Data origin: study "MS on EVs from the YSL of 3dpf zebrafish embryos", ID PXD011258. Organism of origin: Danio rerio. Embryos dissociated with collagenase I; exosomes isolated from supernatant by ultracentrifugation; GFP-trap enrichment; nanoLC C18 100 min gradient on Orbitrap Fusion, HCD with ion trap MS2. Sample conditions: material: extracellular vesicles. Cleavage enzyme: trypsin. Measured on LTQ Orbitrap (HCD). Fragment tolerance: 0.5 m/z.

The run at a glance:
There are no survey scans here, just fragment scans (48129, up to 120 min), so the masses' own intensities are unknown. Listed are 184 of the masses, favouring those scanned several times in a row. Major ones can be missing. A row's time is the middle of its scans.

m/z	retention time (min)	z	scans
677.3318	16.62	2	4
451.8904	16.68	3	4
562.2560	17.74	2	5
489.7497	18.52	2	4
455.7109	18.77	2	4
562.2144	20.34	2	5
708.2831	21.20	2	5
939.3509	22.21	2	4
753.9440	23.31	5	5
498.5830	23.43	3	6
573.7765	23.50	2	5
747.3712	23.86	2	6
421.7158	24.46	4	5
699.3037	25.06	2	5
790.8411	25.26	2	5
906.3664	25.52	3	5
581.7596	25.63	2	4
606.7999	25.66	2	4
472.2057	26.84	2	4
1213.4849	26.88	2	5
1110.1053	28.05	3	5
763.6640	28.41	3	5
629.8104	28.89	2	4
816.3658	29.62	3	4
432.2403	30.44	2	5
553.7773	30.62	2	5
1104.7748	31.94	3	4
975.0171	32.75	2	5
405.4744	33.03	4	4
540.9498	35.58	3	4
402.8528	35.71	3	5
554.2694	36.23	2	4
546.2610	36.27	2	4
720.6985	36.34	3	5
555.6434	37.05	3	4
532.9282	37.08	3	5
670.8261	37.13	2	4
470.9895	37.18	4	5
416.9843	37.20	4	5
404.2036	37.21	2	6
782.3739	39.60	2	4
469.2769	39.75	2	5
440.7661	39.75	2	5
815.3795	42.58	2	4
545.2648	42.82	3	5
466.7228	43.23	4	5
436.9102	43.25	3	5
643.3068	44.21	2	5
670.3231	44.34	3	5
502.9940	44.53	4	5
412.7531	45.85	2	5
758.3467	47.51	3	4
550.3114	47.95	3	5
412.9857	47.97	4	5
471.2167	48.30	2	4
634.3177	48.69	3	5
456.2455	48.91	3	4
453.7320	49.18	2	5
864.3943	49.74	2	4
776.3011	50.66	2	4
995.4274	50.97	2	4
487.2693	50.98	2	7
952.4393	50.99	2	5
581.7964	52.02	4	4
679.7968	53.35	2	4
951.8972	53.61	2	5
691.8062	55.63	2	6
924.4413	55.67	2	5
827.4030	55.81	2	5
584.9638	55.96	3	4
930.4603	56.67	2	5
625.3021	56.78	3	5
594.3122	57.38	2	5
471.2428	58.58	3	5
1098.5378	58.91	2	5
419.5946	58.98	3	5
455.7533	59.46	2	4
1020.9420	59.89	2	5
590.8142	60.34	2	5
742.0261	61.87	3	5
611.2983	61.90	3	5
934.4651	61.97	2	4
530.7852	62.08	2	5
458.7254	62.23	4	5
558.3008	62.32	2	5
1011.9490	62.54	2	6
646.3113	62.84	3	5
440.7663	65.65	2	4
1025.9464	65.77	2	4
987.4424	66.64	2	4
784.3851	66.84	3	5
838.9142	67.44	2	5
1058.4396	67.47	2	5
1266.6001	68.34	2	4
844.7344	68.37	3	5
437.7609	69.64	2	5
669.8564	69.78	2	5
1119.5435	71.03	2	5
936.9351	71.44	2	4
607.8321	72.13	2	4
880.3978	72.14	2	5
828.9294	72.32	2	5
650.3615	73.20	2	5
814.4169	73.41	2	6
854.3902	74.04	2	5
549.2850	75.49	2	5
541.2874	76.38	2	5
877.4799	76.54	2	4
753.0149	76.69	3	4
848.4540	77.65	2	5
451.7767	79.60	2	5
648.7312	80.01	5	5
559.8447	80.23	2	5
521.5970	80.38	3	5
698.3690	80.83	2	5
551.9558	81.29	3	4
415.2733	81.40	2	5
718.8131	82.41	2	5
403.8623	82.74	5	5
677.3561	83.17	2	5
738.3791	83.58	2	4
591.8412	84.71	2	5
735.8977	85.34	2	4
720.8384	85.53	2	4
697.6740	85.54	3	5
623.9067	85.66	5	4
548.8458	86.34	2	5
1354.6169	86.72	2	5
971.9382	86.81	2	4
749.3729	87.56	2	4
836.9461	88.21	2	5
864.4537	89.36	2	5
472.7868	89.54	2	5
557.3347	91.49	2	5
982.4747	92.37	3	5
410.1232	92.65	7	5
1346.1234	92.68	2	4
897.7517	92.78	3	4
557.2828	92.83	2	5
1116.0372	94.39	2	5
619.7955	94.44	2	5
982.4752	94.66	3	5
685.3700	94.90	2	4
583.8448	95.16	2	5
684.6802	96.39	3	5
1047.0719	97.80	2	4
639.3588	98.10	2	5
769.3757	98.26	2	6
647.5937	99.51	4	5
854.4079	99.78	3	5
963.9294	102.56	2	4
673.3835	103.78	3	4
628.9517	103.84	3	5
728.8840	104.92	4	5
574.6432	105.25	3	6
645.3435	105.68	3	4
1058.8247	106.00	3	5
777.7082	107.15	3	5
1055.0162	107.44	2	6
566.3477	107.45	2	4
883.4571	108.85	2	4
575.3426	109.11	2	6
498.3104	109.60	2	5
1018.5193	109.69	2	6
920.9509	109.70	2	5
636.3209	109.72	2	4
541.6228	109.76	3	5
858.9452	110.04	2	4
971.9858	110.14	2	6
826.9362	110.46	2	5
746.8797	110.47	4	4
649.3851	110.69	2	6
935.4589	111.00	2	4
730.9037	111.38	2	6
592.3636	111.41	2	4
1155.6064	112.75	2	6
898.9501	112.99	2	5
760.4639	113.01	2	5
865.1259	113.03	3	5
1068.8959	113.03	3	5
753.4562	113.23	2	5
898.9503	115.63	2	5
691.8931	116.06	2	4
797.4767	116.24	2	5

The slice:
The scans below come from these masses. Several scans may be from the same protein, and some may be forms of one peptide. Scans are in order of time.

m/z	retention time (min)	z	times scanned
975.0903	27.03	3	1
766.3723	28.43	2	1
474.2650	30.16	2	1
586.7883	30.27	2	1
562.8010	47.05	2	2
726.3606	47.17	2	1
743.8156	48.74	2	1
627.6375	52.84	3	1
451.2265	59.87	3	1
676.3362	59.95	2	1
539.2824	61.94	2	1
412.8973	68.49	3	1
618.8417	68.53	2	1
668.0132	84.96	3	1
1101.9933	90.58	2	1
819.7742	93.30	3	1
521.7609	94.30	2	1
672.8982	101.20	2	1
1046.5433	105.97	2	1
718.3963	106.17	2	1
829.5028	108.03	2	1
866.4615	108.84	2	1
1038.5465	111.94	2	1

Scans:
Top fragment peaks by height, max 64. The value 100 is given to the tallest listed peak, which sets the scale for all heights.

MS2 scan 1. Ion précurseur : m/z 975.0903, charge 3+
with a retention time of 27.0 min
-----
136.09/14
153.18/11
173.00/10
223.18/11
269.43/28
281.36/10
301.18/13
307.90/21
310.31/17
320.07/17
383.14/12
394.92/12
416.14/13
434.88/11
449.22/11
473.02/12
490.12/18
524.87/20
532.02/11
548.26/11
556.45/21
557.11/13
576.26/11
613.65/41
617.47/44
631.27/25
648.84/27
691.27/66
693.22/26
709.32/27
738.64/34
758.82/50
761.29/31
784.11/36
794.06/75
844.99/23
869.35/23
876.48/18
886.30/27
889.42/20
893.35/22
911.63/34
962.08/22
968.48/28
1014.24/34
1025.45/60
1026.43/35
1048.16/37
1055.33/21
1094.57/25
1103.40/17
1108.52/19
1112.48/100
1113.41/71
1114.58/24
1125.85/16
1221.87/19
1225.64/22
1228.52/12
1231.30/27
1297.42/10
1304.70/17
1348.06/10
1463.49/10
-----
Assignment: no confident match

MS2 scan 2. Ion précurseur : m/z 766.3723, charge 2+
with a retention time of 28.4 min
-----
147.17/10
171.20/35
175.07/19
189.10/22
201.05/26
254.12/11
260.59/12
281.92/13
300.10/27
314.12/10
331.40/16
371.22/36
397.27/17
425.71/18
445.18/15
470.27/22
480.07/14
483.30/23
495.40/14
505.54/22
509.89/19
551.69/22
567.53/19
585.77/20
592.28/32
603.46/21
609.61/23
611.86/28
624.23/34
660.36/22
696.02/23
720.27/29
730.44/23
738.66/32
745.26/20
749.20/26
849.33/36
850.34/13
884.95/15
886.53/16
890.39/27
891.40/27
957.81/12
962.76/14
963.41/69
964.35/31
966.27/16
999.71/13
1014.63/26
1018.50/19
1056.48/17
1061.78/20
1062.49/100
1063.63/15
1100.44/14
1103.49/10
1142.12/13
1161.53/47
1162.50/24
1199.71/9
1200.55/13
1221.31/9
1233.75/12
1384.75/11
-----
Assignment: AVEAVVNEQSSENR (99%)
From: HEAT repeat-containing protein 5B (heatr5b, A0A0R4ISV1)
Annotation: 171.20 [b2], 175.07 [y1], 300.10 [b3], 371.22 [b4], 470.27 [b5], 592.28 [y5], 720.27 [y6], 849.33 [y7], 850.34 [y7 M+1], 963.41 [y8], 964.35 [y8 M+1], 1062.49 [y9], 1063.63 [y9 M+1], 1161.53 [y10], 1162.50 [y10 M+1]

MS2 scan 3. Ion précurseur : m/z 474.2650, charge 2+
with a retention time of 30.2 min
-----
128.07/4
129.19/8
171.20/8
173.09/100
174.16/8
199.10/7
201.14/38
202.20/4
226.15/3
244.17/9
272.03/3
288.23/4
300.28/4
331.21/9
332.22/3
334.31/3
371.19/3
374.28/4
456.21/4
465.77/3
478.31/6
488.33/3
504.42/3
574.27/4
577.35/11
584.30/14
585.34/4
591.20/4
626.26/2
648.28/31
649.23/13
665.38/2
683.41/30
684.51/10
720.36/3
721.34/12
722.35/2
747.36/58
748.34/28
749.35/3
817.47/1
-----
Assignment: TVVAVM[Oxidation]SPK (99%)
From: ER membrane protein complex subunit 1 (emc1, A0A8M9PDY1)
Annotation: 129.19 [y1-H2O], 173.09 [a2], 201.14 [b2], 226.15 [y2-H2O], 244.17 [y2], 300.28 [b3], 331.21 [y3], 371.19 [b4], 374.28 [y7++], 478.31 [y4], 577.35 [y5], 648.28 [y6], 649.23 [y6 M+1], 747.36 [y7], 748.34 [y7 M+1]

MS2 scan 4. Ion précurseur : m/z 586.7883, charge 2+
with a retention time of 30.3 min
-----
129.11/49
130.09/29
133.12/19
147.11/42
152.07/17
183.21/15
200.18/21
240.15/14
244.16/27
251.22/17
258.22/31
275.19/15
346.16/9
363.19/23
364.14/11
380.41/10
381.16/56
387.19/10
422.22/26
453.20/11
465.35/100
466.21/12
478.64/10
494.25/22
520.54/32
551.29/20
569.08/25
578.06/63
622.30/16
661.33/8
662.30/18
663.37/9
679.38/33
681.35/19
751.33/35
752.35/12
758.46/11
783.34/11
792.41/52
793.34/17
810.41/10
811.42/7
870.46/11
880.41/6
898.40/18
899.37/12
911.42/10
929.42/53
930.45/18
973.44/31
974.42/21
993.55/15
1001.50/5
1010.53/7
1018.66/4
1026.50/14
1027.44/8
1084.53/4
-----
Assignment: DQHLQEFQK (99%)
From: a variant or close relative of Apolipoprotein A-IV (apoa4b.1, Q3B7G4)
Annotation: 129.11 [y1-H2O], 147.11 [y1], 244.16 [b2], 275.19 [y2], 363.19 [b3-H2O], 381.16 [b3], 422.22 [y3], 465.35 [y7++], 494.25 [b4], 551.29 [y4], 578.06 [precursor-H2O++], 622.30 [b5], 661.33 [y5-H2O], 662.30 [y5-NH3], 663.37 [y5-NH3 M+1], 679.38 [y5], 751.33 [b6], 752.35 [b6 M+1], 792.41 [y6], 793.34 [y6 M+1], 880.41 [b7-H2O], 898.40 [b7], 899.37 [b7 M+1], 929.42 [y7], 930.45 [y7 M+1], 1026.50 [b8], 1027.44 [b8 M+1]

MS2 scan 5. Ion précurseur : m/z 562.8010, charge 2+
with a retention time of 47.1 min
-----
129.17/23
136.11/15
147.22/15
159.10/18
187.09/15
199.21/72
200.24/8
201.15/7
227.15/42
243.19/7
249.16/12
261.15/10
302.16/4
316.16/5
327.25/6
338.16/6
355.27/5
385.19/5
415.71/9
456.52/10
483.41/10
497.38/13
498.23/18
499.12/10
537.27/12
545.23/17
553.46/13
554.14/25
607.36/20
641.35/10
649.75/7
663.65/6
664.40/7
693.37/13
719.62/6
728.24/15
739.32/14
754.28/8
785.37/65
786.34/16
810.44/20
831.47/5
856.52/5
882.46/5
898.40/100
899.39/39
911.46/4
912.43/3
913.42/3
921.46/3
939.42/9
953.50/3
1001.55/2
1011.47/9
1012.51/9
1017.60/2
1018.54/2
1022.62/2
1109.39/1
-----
Assignment: IIIGSSSEYR (99%)
From: Structural maintenance of chromosomes protein (smc1al, Q6DRM9)
Annotation: 136.11 [Y immonium], 199.21 [a2], 227.15 [b2], 338.16 [y2], 497.38 [y9-H2O++], 537.27 [y4-NH3], 554.14 [y4], 641.35 [y5], 728.24 [y6], 785.37 [y7], 786.34 [y7 M+1], 898.40 [y8], 899.39 [y8 M+1], 1011.47 [y9]

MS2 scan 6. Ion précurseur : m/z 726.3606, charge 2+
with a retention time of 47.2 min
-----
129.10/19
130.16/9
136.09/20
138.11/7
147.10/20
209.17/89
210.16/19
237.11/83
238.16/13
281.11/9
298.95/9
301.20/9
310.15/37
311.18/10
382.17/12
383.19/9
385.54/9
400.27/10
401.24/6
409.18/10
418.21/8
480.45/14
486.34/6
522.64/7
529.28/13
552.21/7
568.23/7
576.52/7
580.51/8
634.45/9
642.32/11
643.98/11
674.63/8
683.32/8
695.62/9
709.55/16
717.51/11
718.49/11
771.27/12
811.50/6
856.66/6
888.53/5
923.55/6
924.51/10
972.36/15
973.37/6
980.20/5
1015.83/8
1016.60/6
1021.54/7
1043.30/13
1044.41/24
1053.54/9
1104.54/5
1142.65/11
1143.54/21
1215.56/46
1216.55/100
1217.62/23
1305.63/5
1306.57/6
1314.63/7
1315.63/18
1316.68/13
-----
Assignment: HVYELQSDAVYK (99%)
From: Nebulin isoform X1 (neb, A0AC58GGB3)
Annotation: 129.10 [y1-H2O], 136.09 [Y immonium], 147.10 [y1], 209.17 [a2], 237.11 [b2], 310.15 [y2], 382.17 [b3-H2O], 400.27 [b3], 409.18 [y3], 480.45 [y4], 529.28 [b4], 642.32 [b5], 717.51 [precursor-H2O++], 923.55 [y8], 972.36 [b8], 973.37 [b8 M+1], 1142.65 [b10], 1215.56 [y10], 1305.63 [b11], 1314.63 [y11]

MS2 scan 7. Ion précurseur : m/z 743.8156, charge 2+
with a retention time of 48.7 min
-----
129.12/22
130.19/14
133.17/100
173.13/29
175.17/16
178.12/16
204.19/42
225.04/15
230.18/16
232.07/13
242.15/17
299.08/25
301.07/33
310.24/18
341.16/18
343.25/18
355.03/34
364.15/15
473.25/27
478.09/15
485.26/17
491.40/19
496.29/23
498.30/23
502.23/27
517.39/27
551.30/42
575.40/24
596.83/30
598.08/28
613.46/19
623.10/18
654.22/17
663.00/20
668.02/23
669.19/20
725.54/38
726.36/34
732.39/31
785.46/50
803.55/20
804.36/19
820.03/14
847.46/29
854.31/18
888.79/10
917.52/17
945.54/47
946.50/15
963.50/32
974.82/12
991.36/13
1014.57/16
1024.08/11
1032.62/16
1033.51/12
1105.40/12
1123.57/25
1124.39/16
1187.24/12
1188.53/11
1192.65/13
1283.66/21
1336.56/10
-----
Assignment: EGPLVHVAC[Carbamidomethyl]C[Carbamidomethyl]C[Carbamidomethyl]AN (99%)
From: Chloride channel protein (clcn5a, X1WEF7)
Annotation: 133.17 [y1], 204.19 [y2], 364.15 [y3], 496.29 [b5], 732.39 [b7], 785.46 [b8-H2O], 803.55 [b8], 854.31 [y7], 945.54 [b9-H2O], 946.50 [b9-H2O M+1], 963.50 [b9], 991.36 [y8], 1123.57 [b10], 1124.39 [b10 M+1], 1283.66 [b11], 1336.56 [b12-H2O]

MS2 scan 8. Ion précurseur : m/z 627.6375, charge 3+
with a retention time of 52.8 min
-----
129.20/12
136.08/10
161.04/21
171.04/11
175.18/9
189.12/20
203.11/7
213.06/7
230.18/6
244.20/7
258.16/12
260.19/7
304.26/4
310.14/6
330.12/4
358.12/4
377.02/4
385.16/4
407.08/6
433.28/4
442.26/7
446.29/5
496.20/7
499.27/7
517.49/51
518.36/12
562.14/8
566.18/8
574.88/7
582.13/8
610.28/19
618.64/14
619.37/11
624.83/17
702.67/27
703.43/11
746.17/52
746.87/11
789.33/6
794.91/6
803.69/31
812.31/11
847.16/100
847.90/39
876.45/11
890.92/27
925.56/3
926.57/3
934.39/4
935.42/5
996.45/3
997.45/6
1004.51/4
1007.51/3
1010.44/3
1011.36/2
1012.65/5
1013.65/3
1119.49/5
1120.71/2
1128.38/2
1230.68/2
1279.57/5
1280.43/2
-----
Assignment: TSSDSGVVDVRPDVYER (99%)
From: Dyslexia-associated protein KIAA0319-like protein homolog isoform X1 (kiaa0319l, A0AB32TA74)
Annotation: 136.08 [Y immonium], 161.04 [a2], 171.04 [b2-H2O], 175.18 [y1], 189.12 [b2], 258.16 [b3-H2O], 304.26 [y2], 358.12 [b8-H2O++], 517.49 [y8++], 566.18 [y4], 574.88 [y9++], 702.67 [y12++], 746.17 [y13++], 789.33 [b15++], 803.69 [y14++], 847.16 [y15++], 890.92 [y16++], 934.39 [y7]

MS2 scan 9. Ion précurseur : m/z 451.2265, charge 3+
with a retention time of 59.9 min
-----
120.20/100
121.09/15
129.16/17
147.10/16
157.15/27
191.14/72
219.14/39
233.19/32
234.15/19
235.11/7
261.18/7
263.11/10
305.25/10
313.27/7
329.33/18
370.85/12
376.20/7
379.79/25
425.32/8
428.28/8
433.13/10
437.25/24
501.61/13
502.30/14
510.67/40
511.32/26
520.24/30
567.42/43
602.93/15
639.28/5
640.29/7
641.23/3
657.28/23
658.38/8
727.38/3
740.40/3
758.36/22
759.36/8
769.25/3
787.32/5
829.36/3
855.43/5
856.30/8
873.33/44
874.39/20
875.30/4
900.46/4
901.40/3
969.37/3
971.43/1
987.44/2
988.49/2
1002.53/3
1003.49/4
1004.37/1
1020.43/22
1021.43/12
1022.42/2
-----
Assignment: FALFDTHSQASK (99%)
From: ER membrane protein complex subunit 1 (emc1, A0A8M9PDY1)
Annotation: 120.20 [F immonium], 129.16 [y1-H2O], 147.10 [y1], 191.14 [a2], 219.14 [b2], 234.15 [y2], 305.25 [y3], 329.33 [y6++], 370.85 [y7-H2O++], 379.79 [y7++], 428.28 [y8-H2O++], 433.13 [y4], 437.25 [y8++], 510.67 [y9++], 520.24 [y5], 567.42 [y10++], 602.93 [y11++], 639.28 [y6-H2O], 640.29 [y6-NH3], 641.23 [y6-NH3 M+1], 657.28 [y6], 658.38 [y6 M+1], 740.40 [y7-H2O], 758.36 [y7], 759.36 [y7 M+1], 855.43 [y8-H2O], 873.33 [y8], 874.39 [y8 M+1], 1002.53 [y9-H2O], 1003.49 [y9-NH3], 1004.37 [y9-NH3 M+1], 1020.43 [y9], 1021.43 [y9 M+1]

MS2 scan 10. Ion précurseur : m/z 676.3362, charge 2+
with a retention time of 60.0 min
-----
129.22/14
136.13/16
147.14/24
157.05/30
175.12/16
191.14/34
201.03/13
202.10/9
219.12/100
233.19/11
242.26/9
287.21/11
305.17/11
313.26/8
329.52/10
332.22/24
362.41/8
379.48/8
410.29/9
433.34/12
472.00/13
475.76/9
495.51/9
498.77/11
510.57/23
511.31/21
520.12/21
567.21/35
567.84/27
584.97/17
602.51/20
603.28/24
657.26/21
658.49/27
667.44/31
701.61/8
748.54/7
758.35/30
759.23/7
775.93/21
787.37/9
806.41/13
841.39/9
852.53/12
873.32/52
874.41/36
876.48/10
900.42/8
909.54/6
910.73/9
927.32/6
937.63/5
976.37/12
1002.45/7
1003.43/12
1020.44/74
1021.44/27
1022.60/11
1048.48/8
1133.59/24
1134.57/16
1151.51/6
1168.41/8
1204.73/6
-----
The same neutral mass as scan 9, at another charge and at about the same time. Shared peaks include that scan's y4, y5, y6, y7, y7++, y8, y9 and y10++.
Assignment: FALFDTHSQASK (99%)
From: ER membrane protein complex subunit 1 (emc1, A0A8M9PDY1)
Annotation: 147.14 [y1], 191.14 [a2], 201.03 [b2-H2O], 219.12 [b2], 287.21 [y3-H2O], 305.17 [y3], 332.22 [b3], 379.48 [y7++], 433.34 [y4], 520.12 [y5], 567.21 [y10++], 603.28 [b11++ or y11++], 657.26 [y6], 667.44 [precursor-H2O++], 758.35 [y7], 759.23 [y7 M+1], 873.32 [y8], 874.41 [y8 M+1], 1002.45 [y9-H2O], 1003.43 [y9-NH3], 1020.44 [y9], 1021.44 [y9 M+1], 1133.59 [y10], 1134.57 [y10 M+1], 1204.73 [y11]

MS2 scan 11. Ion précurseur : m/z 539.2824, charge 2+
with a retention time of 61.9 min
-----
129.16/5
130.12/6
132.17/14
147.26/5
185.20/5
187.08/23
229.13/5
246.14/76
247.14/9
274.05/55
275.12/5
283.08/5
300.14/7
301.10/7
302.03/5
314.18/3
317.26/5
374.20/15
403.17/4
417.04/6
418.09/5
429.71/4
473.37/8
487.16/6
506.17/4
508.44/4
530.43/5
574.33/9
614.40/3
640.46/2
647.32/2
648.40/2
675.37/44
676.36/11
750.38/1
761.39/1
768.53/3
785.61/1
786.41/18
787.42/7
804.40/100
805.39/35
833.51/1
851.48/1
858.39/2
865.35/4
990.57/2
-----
Assignment: SWETTVGGLK (99%)
From: ER membrane protein complex subunit 1 (emc1, A0A8M9PDY1)
Annotation: 129.16 [y1-H2O], 130.12 [y1-NH3], 246.14 [a2], 274.05 [b2], 300.14 [y3-NH3], 317.26 [y3], 374.20 [y4], 403.17 [b3], 473.37 [y5], 530.43 [precursor-H2O++], 574.33 [y6], 675.37 [y7], 676.36 [y7 M+1], 761.39 [b7], 786.41 [y8-H2O], 804.40 [y8], 805.39 [y8 M+1]

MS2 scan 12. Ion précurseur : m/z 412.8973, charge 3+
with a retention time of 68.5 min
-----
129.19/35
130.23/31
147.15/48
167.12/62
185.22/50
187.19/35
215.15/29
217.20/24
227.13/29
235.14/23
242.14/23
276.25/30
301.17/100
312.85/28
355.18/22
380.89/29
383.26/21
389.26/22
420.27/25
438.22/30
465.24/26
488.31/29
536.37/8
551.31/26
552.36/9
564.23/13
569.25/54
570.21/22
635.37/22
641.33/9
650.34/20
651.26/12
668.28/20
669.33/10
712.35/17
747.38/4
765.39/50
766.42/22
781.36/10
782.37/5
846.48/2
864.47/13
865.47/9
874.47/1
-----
Assignment: QMIVDVLHPGK (99%)
From: 40S ribosomal protein S24 (rps24, B7ZD34)
Annotation: 147.15 [y1], 187.19 [b3++ or y2-NH3], 242.14 [b2-H2O], 276.25 [y5++], 301.17 [y3], 355.18 [b3-H2O], 383.26 [y7++], 420.27 [y4-H2O], 438.22 [y4], 551.31 [y5], 552.36 [y5 M+1], 569.25 [b5-H2O], 570.21 [b5-H2O M+1], 650.34 [y6], 668.28 [b6-H2O], 669.33 [b6-H2O M+1], 747.38 [y7-H2O], 765.39 [y7], 766.42 [y7 M+1], 781.36 [b7-H2O], 846.48 [y8-H2O], 864.47 [y8], 865.47 [y8 M+1]

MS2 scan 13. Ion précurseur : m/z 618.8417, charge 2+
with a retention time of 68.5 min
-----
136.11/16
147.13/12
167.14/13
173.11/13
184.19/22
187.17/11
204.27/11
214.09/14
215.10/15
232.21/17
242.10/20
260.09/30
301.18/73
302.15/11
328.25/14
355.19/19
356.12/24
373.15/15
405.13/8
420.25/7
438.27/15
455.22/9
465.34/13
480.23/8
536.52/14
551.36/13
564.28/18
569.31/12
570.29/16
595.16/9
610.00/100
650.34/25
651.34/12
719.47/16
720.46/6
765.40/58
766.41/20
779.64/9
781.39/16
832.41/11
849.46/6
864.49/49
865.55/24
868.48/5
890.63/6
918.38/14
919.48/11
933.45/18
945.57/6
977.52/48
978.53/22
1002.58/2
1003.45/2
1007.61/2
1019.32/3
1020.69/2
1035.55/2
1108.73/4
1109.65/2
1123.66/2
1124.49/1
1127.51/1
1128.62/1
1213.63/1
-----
Same neutral mass as scan 12, at another charge and at about the same time. Shared peaks include scan 12's y1, y3, y4, y5, y6, y7 and y8.
Assignment: QMIVDVLHPGK (99%)
From: 40S ribosomal protein S24 (rps24, B7ZD34)
Annotation: 147.13 [y1], 232.21 [a2], 242.10 [b2-H2O], 260.09 [b2], 301.18 [y3], 355.19 [b3-H2O], 356.12 [b3-NH3], 373.15 [b3], 420.25 [y4-H2O], 438.27 [y4], 455.22 [b4-NH3], 480.23 [y9-H2O++], 551.36 [y5], 569.31 [b5-H2O], 570.29 [b5-NH3], 610.00 [precursor-H2O++], 650.34 [y6], 651.34 [y6 M+1], 765.40 [y7], 766.41 [y7 M+1], 781.39 [b7-H2O], 864.49 [y8], 865.55 [y8 M+1], 918.38 [b8-H2O], 977.52 [y9], 978.53 [y9 M+1], 1108.73 [y10], 1109.65 [y10 M+1]

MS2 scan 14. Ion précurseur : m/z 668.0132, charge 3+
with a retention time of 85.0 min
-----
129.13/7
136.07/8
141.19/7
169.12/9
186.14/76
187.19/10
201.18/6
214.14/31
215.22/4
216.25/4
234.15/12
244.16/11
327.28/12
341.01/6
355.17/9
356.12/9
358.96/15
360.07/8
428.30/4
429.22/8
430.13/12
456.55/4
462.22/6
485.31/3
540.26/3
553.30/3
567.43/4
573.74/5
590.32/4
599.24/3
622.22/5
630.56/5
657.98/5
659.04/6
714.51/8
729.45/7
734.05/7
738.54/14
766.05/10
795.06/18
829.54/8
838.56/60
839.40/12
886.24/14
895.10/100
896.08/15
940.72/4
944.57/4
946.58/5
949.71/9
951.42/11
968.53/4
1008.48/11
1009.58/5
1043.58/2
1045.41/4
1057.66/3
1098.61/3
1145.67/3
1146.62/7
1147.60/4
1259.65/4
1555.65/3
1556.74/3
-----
Assignment: NVLSLTDNHGLFTQEVSK (99%)
From: Integrin beta (itgb1b.1, B3DIV2)
Annotation: 129.13 [y1-H2O], 186.14 [a2], 214.14 [b2], 216.25 [y2-H2O], 234.15 [y2], 327.28 [b3], 462.22 [y4], 590.32 [y5], 630.56 [y11++], 729.45 [y13-H2O++], 738.54 [y13++], 795.06 [y14++], 829.54 [y15-H2O++ or a8], 838.56 [y7 or y15++], 886.24 [y16-H2O++], 895.10 [y16++], 944.57 [y17++], 951.42 [y8], 1008.48 [y9], 1009.58 [y9 M+1], 1145.67 [y10], 1146.62 [b11-H2O], 1259.65 [y11]

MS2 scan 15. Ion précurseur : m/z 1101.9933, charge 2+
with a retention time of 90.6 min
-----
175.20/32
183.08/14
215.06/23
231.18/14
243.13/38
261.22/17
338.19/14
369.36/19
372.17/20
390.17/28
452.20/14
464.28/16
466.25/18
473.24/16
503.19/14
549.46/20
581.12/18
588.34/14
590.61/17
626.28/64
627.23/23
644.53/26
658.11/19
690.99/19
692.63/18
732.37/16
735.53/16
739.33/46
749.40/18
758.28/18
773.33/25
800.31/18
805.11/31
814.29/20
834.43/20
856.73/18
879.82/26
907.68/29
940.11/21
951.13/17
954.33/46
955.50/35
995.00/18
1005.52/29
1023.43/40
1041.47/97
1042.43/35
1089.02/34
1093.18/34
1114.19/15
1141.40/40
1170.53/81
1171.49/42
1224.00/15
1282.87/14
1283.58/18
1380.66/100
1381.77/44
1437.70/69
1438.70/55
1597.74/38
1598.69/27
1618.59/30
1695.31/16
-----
Assignment: ELFTDC[Carbamidomethyl]GPLESSQLC[Carbamidomethyl]QYR (99%)
From: a variant or close relative of Chloride channel protein (clcn5a, X1WEF7)
Annotation: 175.20 [y1], 215.06 [a2], 243.13 [b2], 338.19 [y2], 372.17 [b3-H2O], 390.17 [b3], 466.25 [y3], 473.24 [b4-H2O], 588.34 [b5-H2O], 626.28 [y4], 627.23 [y4 M+1], 690.99 [y11++], 739.33 [y5], 907.68 [y15++], 954.33 [y7], 955.50 [y7 M+1], 1023.43 [y8-H2O], 1041.47 [y8], 1042.43 [y8 M+1], 1093.18 [precursor-H2O++], 1170.53 [y9], 1171.49 [y9 M+1], 1283.58 [y10], 1380.66 [y11], 1381.77 [y11 M+1], 1437.70 [y12], 1438.70 [y12 M+1], 1597.74 [y13], 1598.69 [y13 M+1]

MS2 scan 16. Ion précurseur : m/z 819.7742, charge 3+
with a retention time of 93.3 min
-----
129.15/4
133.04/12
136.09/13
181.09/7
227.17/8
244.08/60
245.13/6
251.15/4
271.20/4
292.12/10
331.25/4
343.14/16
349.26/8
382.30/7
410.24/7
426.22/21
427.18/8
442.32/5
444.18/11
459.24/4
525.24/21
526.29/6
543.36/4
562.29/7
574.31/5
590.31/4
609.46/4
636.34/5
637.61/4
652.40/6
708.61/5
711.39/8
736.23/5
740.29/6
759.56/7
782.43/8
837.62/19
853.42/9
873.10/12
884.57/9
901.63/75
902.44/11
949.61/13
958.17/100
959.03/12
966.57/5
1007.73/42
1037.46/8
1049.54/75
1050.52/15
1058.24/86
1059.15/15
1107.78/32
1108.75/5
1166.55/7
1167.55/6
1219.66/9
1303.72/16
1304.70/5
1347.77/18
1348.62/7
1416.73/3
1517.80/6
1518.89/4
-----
Assignment: DQVTVIGAGVTLHEALAAHDQLAK (99%)
From: transketolase (tktb, Q6PHI8)
Annotation: 129.15 [y1-H2O], 227.17 [b2-NH3], 244.08 [b2], 331.25 [y3], 343.14 [b3], 426.22 [b4-H2O], 427.18 [b4-H2O M+1], 442.32 [y4-NH3], 444.18 [b4], 459.24 [y4], 525.24 [b5-H2O], 543.36 [b5], 574.31 [y5], 652.40 [y12++], 711.39 [y6], 759.56 [y14++], 782.43 [y7], 837.62 [y16++], 853.42 [y8], 873.10 [y17++], 901.63 [y18++], 958.17 [y19++], 966.57 [y9], 1007.73 [y20++], 1037.46 [y10], 1049.54 [y21-H2O++ or y21-NH3++], 1058.24 [y21++], 1107.78 [y22++], 1166.55 [y11], 1167.55 [y11 M+1], 1303.72 [y12], 1304.70 [y12 M+1], 1416.73 [y13], 1517.80 [y14], 1518.89 [y14 M+1]

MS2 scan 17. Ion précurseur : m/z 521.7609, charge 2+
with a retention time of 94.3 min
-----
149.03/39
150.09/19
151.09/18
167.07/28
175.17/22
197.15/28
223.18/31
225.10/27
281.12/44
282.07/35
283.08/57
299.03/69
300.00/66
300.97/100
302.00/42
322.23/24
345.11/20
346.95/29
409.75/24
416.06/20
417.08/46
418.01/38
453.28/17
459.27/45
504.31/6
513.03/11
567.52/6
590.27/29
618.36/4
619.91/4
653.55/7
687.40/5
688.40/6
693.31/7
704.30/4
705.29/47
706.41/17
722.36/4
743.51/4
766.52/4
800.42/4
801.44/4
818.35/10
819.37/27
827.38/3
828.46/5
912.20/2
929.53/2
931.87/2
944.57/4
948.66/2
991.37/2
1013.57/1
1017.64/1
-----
Assignment: [Gln->pyro-Glu]-QLLDMHFR (99%)
From: Transcriptional repressor CTCF isoform X1 (ctcf, A0AC58HT24)
Annotation: 175.17 [y1], 197.15 [a2], 225.10 [b2], 322.23 [y2], 409.75 [y6++], 453.28 [b4], 459.27 [y3], 513.03 [precursor-H2O++], 590.27 [y4], 687.40 [y5-H2O], 688.40 [y5-NH3], 693.31 [a6], 704.30 [b6-NH3], 705.29 [y5], 706.41 [y5 M+1], 800.42 [y6-H2O], 818.35 [y6]

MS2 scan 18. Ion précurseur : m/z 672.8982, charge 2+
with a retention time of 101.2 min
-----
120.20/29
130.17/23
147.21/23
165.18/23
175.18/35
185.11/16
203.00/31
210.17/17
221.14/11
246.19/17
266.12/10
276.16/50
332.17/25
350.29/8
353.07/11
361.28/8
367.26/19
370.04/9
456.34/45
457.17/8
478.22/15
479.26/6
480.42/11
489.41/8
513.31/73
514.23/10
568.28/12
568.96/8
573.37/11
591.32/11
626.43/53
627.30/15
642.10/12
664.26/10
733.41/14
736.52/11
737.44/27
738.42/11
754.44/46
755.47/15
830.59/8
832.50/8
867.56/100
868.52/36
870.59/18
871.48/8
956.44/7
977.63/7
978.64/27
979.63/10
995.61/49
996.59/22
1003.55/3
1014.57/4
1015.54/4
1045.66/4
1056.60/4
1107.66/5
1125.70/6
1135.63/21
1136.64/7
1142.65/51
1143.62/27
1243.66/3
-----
Assignment: TTFQLQLGPLVK (99%)
From: Carcinoembryonic antigen-related cell adhesion molecule 5 (si:ch211-264f5.6, E9QJI4)
Annotation: 120.20 [F immonium], 130.17 [y1-NH3], 147.21 [y1], 175.18 [a2], 185.11 [b2-H2O], 203.00 [b2], 246.19 [y2], 332.17 [b3-H2O], 350.29 [b3], 456.34 [y4], 457.17 [y4 M+1], 478.22 [b4], 479.26 [b4 M+1], 513.31 [y5], 514.23 [y5 M+1], 573.37 [b5-H2O], 591.32 [b5], 626.43 [y6], 627.30 [y6 M+1], 737.44 [y7-NH3], 738.42 [y7-NH3 M+1], 754.44 [y7], 755.47 [y7 M+1], 832.50 [b7], 867.56 [y8], 868.52 [y8 M+1], 977.63 [y9-H2O], 995.61 [y9], 996.59 [y9 M+1], 1125.70 [y10-NH3], 1142.65 [y10], 1143.62 [y10 M+1], 1243.66 [y11]

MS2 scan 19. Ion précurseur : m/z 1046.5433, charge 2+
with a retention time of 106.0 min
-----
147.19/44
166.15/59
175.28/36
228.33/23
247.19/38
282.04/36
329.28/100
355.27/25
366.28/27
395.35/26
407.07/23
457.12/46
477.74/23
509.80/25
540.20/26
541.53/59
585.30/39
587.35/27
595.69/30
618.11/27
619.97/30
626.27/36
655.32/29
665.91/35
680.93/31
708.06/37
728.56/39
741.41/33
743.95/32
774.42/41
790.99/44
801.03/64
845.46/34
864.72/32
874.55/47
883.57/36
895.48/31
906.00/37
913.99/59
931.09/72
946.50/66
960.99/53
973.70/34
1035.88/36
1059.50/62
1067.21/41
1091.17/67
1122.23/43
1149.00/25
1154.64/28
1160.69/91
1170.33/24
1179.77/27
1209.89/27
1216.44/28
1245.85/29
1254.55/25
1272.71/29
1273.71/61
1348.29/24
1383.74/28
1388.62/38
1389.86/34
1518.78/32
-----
Assignment: VM[Oxidation]VQTEDLTLTFLQQPGR (99%)
From: ER membrane protein complex subunit 1 (emc1, A0A8M9PDY1)
Annotation: 175.28 [y1], 247.19 [b2], 329.28 [y3], 457.12 [y4], 585.30 [y5], 845.46 [y7], 946.50 [y8], 1059.50 [y9], 1160.69 [y10], 1273.71 [y11], 1388.62 [y12]

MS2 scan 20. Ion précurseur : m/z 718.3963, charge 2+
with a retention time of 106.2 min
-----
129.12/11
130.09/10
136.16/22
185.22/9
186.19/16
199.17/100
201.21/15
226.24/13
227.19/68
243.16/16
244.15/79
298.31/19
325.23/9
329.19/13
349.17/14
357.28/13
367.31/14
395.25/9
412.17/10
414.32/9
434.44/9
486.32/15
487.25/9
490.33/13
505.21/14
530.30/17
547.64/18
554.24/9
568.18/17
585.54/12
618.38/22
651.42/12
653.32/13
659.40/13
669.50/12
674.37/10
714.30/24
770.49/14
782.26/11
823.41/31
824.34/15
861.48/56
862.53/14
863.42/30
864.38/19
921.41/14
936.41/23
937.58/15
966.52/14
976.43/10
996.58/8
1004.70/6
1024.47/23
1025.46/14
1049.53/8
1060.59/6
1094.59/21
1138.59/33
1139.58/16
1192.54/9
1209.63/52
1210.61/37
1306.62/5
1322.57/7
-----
Assignment: LLANYFEVEIPK (99%)
From: Protein argonaute-1 (ago1, A0A8M2B4V2)
Annotation: 129.12 [y1-H2O], 136.16 [Y immonium], 199.17 [a2], 226.24 [y2-H2O], 227.19 [b2], 244.15 [y2], 298.31 [b3], 357.28 [y3], 395.25 [b4-NH3], 412.17 [b4], 486.32 [y4], 714.30 [y6], 823.41 [a7], 861.48 [y7], 862.53 [y7 M+1], 1024.47 [y8], 1025.46 [y8 M+1], 1138.59 [y9], 1139.58 [y9 M+1], 1192.54 [b10], 1209.63 [y10], 1210.61 [y10 M+1], 1322.57 [y11]

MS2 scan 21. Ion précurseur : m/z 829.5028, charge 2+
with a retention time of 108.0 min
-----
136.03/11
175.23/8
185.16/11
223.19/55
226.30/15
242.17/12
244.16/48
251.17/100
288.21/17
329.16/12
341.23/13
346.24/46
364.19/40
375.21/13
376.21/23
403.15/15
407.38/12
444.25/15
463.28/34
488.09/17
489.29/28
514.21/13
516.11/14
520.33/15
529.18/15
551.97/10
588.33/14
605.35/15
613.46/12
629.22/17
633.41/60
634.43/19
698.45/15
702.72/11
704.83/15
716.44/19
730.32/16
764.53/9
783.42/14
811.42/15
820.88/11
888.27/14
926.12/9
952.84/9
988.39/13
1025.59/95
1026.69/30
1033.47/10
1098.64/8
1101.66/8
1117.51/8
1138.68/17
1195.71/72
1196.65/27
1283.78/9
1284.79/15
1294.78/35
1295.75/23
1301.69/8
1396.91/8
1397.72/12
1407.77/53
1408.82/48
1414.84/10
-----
Assignment: HLLVGLPSGNILSLPK (99%)
From: ER membrane protein complex subunit 1 (emc1, A0A8M9PDY1)
Annotation: 223.19 [a2], 244.16 [y2], 251.17 [b2], 346.24 [b3-H2O], 364.19 [b3], 444.25 [y4], 463.28 [b4], 520.33 [b5], 605.35 [a6], 633.41 [b6], 634.43 [b6 M+1], 730.32 [b7], 1025.59 [y10], 1026.69 [y10 M+1], 1101.66 [b11], 1138.68 [y11], 1195.71 [y12], 1196.65 [y12 M+1], 1283.78 [b13-H2O], 1284.79 [b13-NH3], 1294.78 [y13], 1295.75 [y13 M+1], 1301.69 [b13], 1396.91 [b14-H2O], 1397.72 [b14-NH3], 1407.77 [y14], 1408.82 [y14 M+1], 1414.84 [b14]

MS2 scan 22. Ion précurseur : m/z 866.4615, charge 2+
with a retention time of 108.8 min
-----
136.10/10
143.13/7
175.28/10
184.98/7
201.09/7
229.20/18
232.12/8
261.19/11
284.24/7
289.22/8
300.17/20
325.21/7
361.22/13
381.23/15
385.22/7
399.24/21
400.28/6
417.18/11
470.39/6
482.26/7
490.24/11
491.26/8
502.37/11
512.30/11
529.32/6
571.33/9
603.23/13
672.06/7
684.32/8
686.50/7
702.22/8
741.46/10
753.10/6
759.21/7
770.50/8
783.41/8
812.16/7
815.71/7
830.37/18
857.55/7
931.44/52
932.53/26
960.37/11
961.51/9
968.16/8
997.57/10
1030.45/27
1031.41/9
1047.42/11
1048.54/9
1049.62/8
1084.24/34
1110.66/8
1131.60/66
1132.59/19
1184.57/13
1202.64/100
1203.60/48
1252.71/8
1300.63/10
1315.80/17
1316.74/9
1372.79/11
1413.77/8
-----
Assignment: LDSTIATVTQVLEEGR (99%)
From: E3 ubiquitin-protein ligase TRIM71 (trim71, E7FAM5)
Annotation: 175.28 [y1], 201.09 [a2], 229.20 [b2], 232.12 [y2], 361.22 [y3], 399.24 [b4-H2O], 400.28 [b4-H2O M+1], 417.18 [b4], 490.24 [y4], 502.37 [a5], 512.30 [b5-H2O], 603.23 [y5], 684.32 [b7-H2O or y6-H2O], 702.22 [y6 or b7], 783.41 [b8-H2O], 830.37 [y7], 857.55 [precursor-H2O++], 931.44 [y8], 932.53 [y8 M+1], 1030.45 [y9 or b10], 1131.60 [y10], 1132.59 [y10 M+1], 1184.57 [y11-H2O], 1202.64 [y11], 1203.60 [y11 M+1], 1315.80 [y12], 1316.74 [y12 M+1]

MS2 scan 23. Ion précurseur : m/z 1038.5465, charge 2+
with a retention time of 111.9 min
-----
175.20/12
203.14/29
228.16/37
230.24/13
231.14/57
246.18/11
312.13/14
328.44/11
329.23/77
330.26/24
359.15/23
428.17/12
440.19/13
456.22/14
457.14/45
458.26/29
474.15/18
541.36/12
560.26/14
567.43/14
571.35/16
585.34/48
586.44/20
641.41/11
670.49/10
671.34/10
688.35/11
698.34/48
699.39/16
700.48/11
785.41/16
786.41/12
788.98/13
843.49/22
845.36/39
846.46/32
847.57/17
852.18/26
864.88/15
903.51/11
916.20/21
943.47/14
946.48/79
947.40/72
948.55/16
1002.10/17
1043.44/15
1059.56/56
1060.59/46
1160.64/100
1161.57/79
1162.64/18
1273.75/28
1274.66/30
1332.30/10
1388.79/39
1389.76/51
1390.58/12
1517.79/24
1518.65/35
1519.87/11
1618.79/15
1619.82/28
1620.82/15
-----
Compared with scan 19, the neutral mass is about 15.99 Da lighter. Recurring here: scan 19's y4, y5, y7, y8, y9, y10, y11 and y12. Shifted by that mass: scan 19's b2 to 231.14.
Assignment: VMVQTEDLTLTFLQQPGR (99%)
From: ER membrane protein complex subunit 1 (emc1, A0A8M9PDY1)
Annotation: 175.20 [y1], 203.14 [a2], 231.14 [b2], 312.13 [b3-H2O or y3-NH3], 329.23 [y3], 440.19 [b4-H2O or y4-NH3], 457.14 [y4], 458.26 [b4], 541.36 [b5-H2O], 585.34 [y5], 586.44 [y5 M+1], 688.35 [b6], 698.34 [y6], 699.39 [y6 M+1], 785.41 [b7-H2O], 845.36 [y7], 946.48 [y8], 1059.56 [y9], 1060.59 [y9 M+1], 1160.64 [y10], 1161.57 [y10 M+1], 1273.75 [y11], 1388.79 [y12], 1517.79 [y13], 1618.79 [y14], 1619.82 [b14], 1620.82 [b14 M+1]

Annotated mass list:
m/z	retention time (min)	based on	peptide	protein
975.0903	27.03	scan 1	unknown	-
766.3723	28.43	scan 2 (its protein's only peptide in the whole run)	AVEAVVNEQSSENR	heatr5b (rests on one peptide)
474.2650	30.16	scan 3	TVVAVM[Oxidation]SPK	emc1
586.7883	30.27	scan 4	DQHLQEFQK	a variant or close relative of apoa4b.1
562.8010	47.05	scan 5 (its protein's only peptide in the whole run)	IIIGSSSEYR	smc1al (rests on one peptide)
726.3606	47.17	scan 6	HVYELQSDAVYK	neb
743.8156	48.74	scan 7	EGPLVHVAC[Carbamidomethyl]C[Carbamidomethyl]C[Carbamidomethyl]AN	clcn5a
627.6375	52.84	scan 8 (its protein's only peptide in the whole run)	TSSDSGVVDVRPDVYER	Dyslexia-associated protein KIAA0319-like protein homolog isoform X1 (A0AB32TA74) (rests on one peptide)
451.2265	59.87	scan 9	FALFDTHSQASK	emc1
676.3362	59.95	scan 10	FALFDTHSQASK	emc1
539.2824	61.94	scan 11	SWETTVGGLK	emc1
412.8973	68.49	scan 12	QMIVDVLHPGK	rps24
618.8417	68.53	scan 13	QMIVDVLHPGK	rps24
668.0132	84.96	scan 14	NVLSLTDNHGLFTQEVSK	itgb1b.1
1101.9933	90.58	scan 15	ELFTDC[Carbamidomethyl]GPLESSQLC[Carbamidomethyl]QYR	a variant or close relative of clcn5a
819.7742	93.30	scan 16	DQVTVIGAGVTLHEALAAHDQLAK	tktb
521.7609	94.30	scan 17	[Gln->pyro-Glu]-QLLDMHFR	ctcf
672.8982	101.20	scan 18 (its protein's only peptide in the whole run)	TTFQLQLGPLVK	si:ch211-264f5.6 (rests on one peptide)
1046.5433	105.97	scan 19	VM[Oxidation]VQTEDLTLTFLQQPGR	emc1
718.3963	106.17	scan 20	LLANYFEVEIPK	ago1
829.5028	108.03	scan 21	HLLVGLPSGNILSLPK	emc1
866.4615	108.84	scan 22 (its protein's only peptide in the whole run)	LDSTIATVTQVLEEGR	trim71 (rests on one peptide)
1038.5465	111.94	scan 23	VMVQTEDLTLTFLQQPGR	emc1

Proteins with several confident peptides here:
- Scans 3, 9, 10, 11, 19, 21 and 23: 5 peptides of ER membrane protein complex subunit 1 (emc1, A0A8M9PDY1). These scans cover residues 41-52, 109-118, 333-341, 394-411 and 831-846 of its 964 residues.
- Scans 7 and 15: 2 peptides of Chloride channel protein (clcn5a, X1WEF7) or of its close relatives.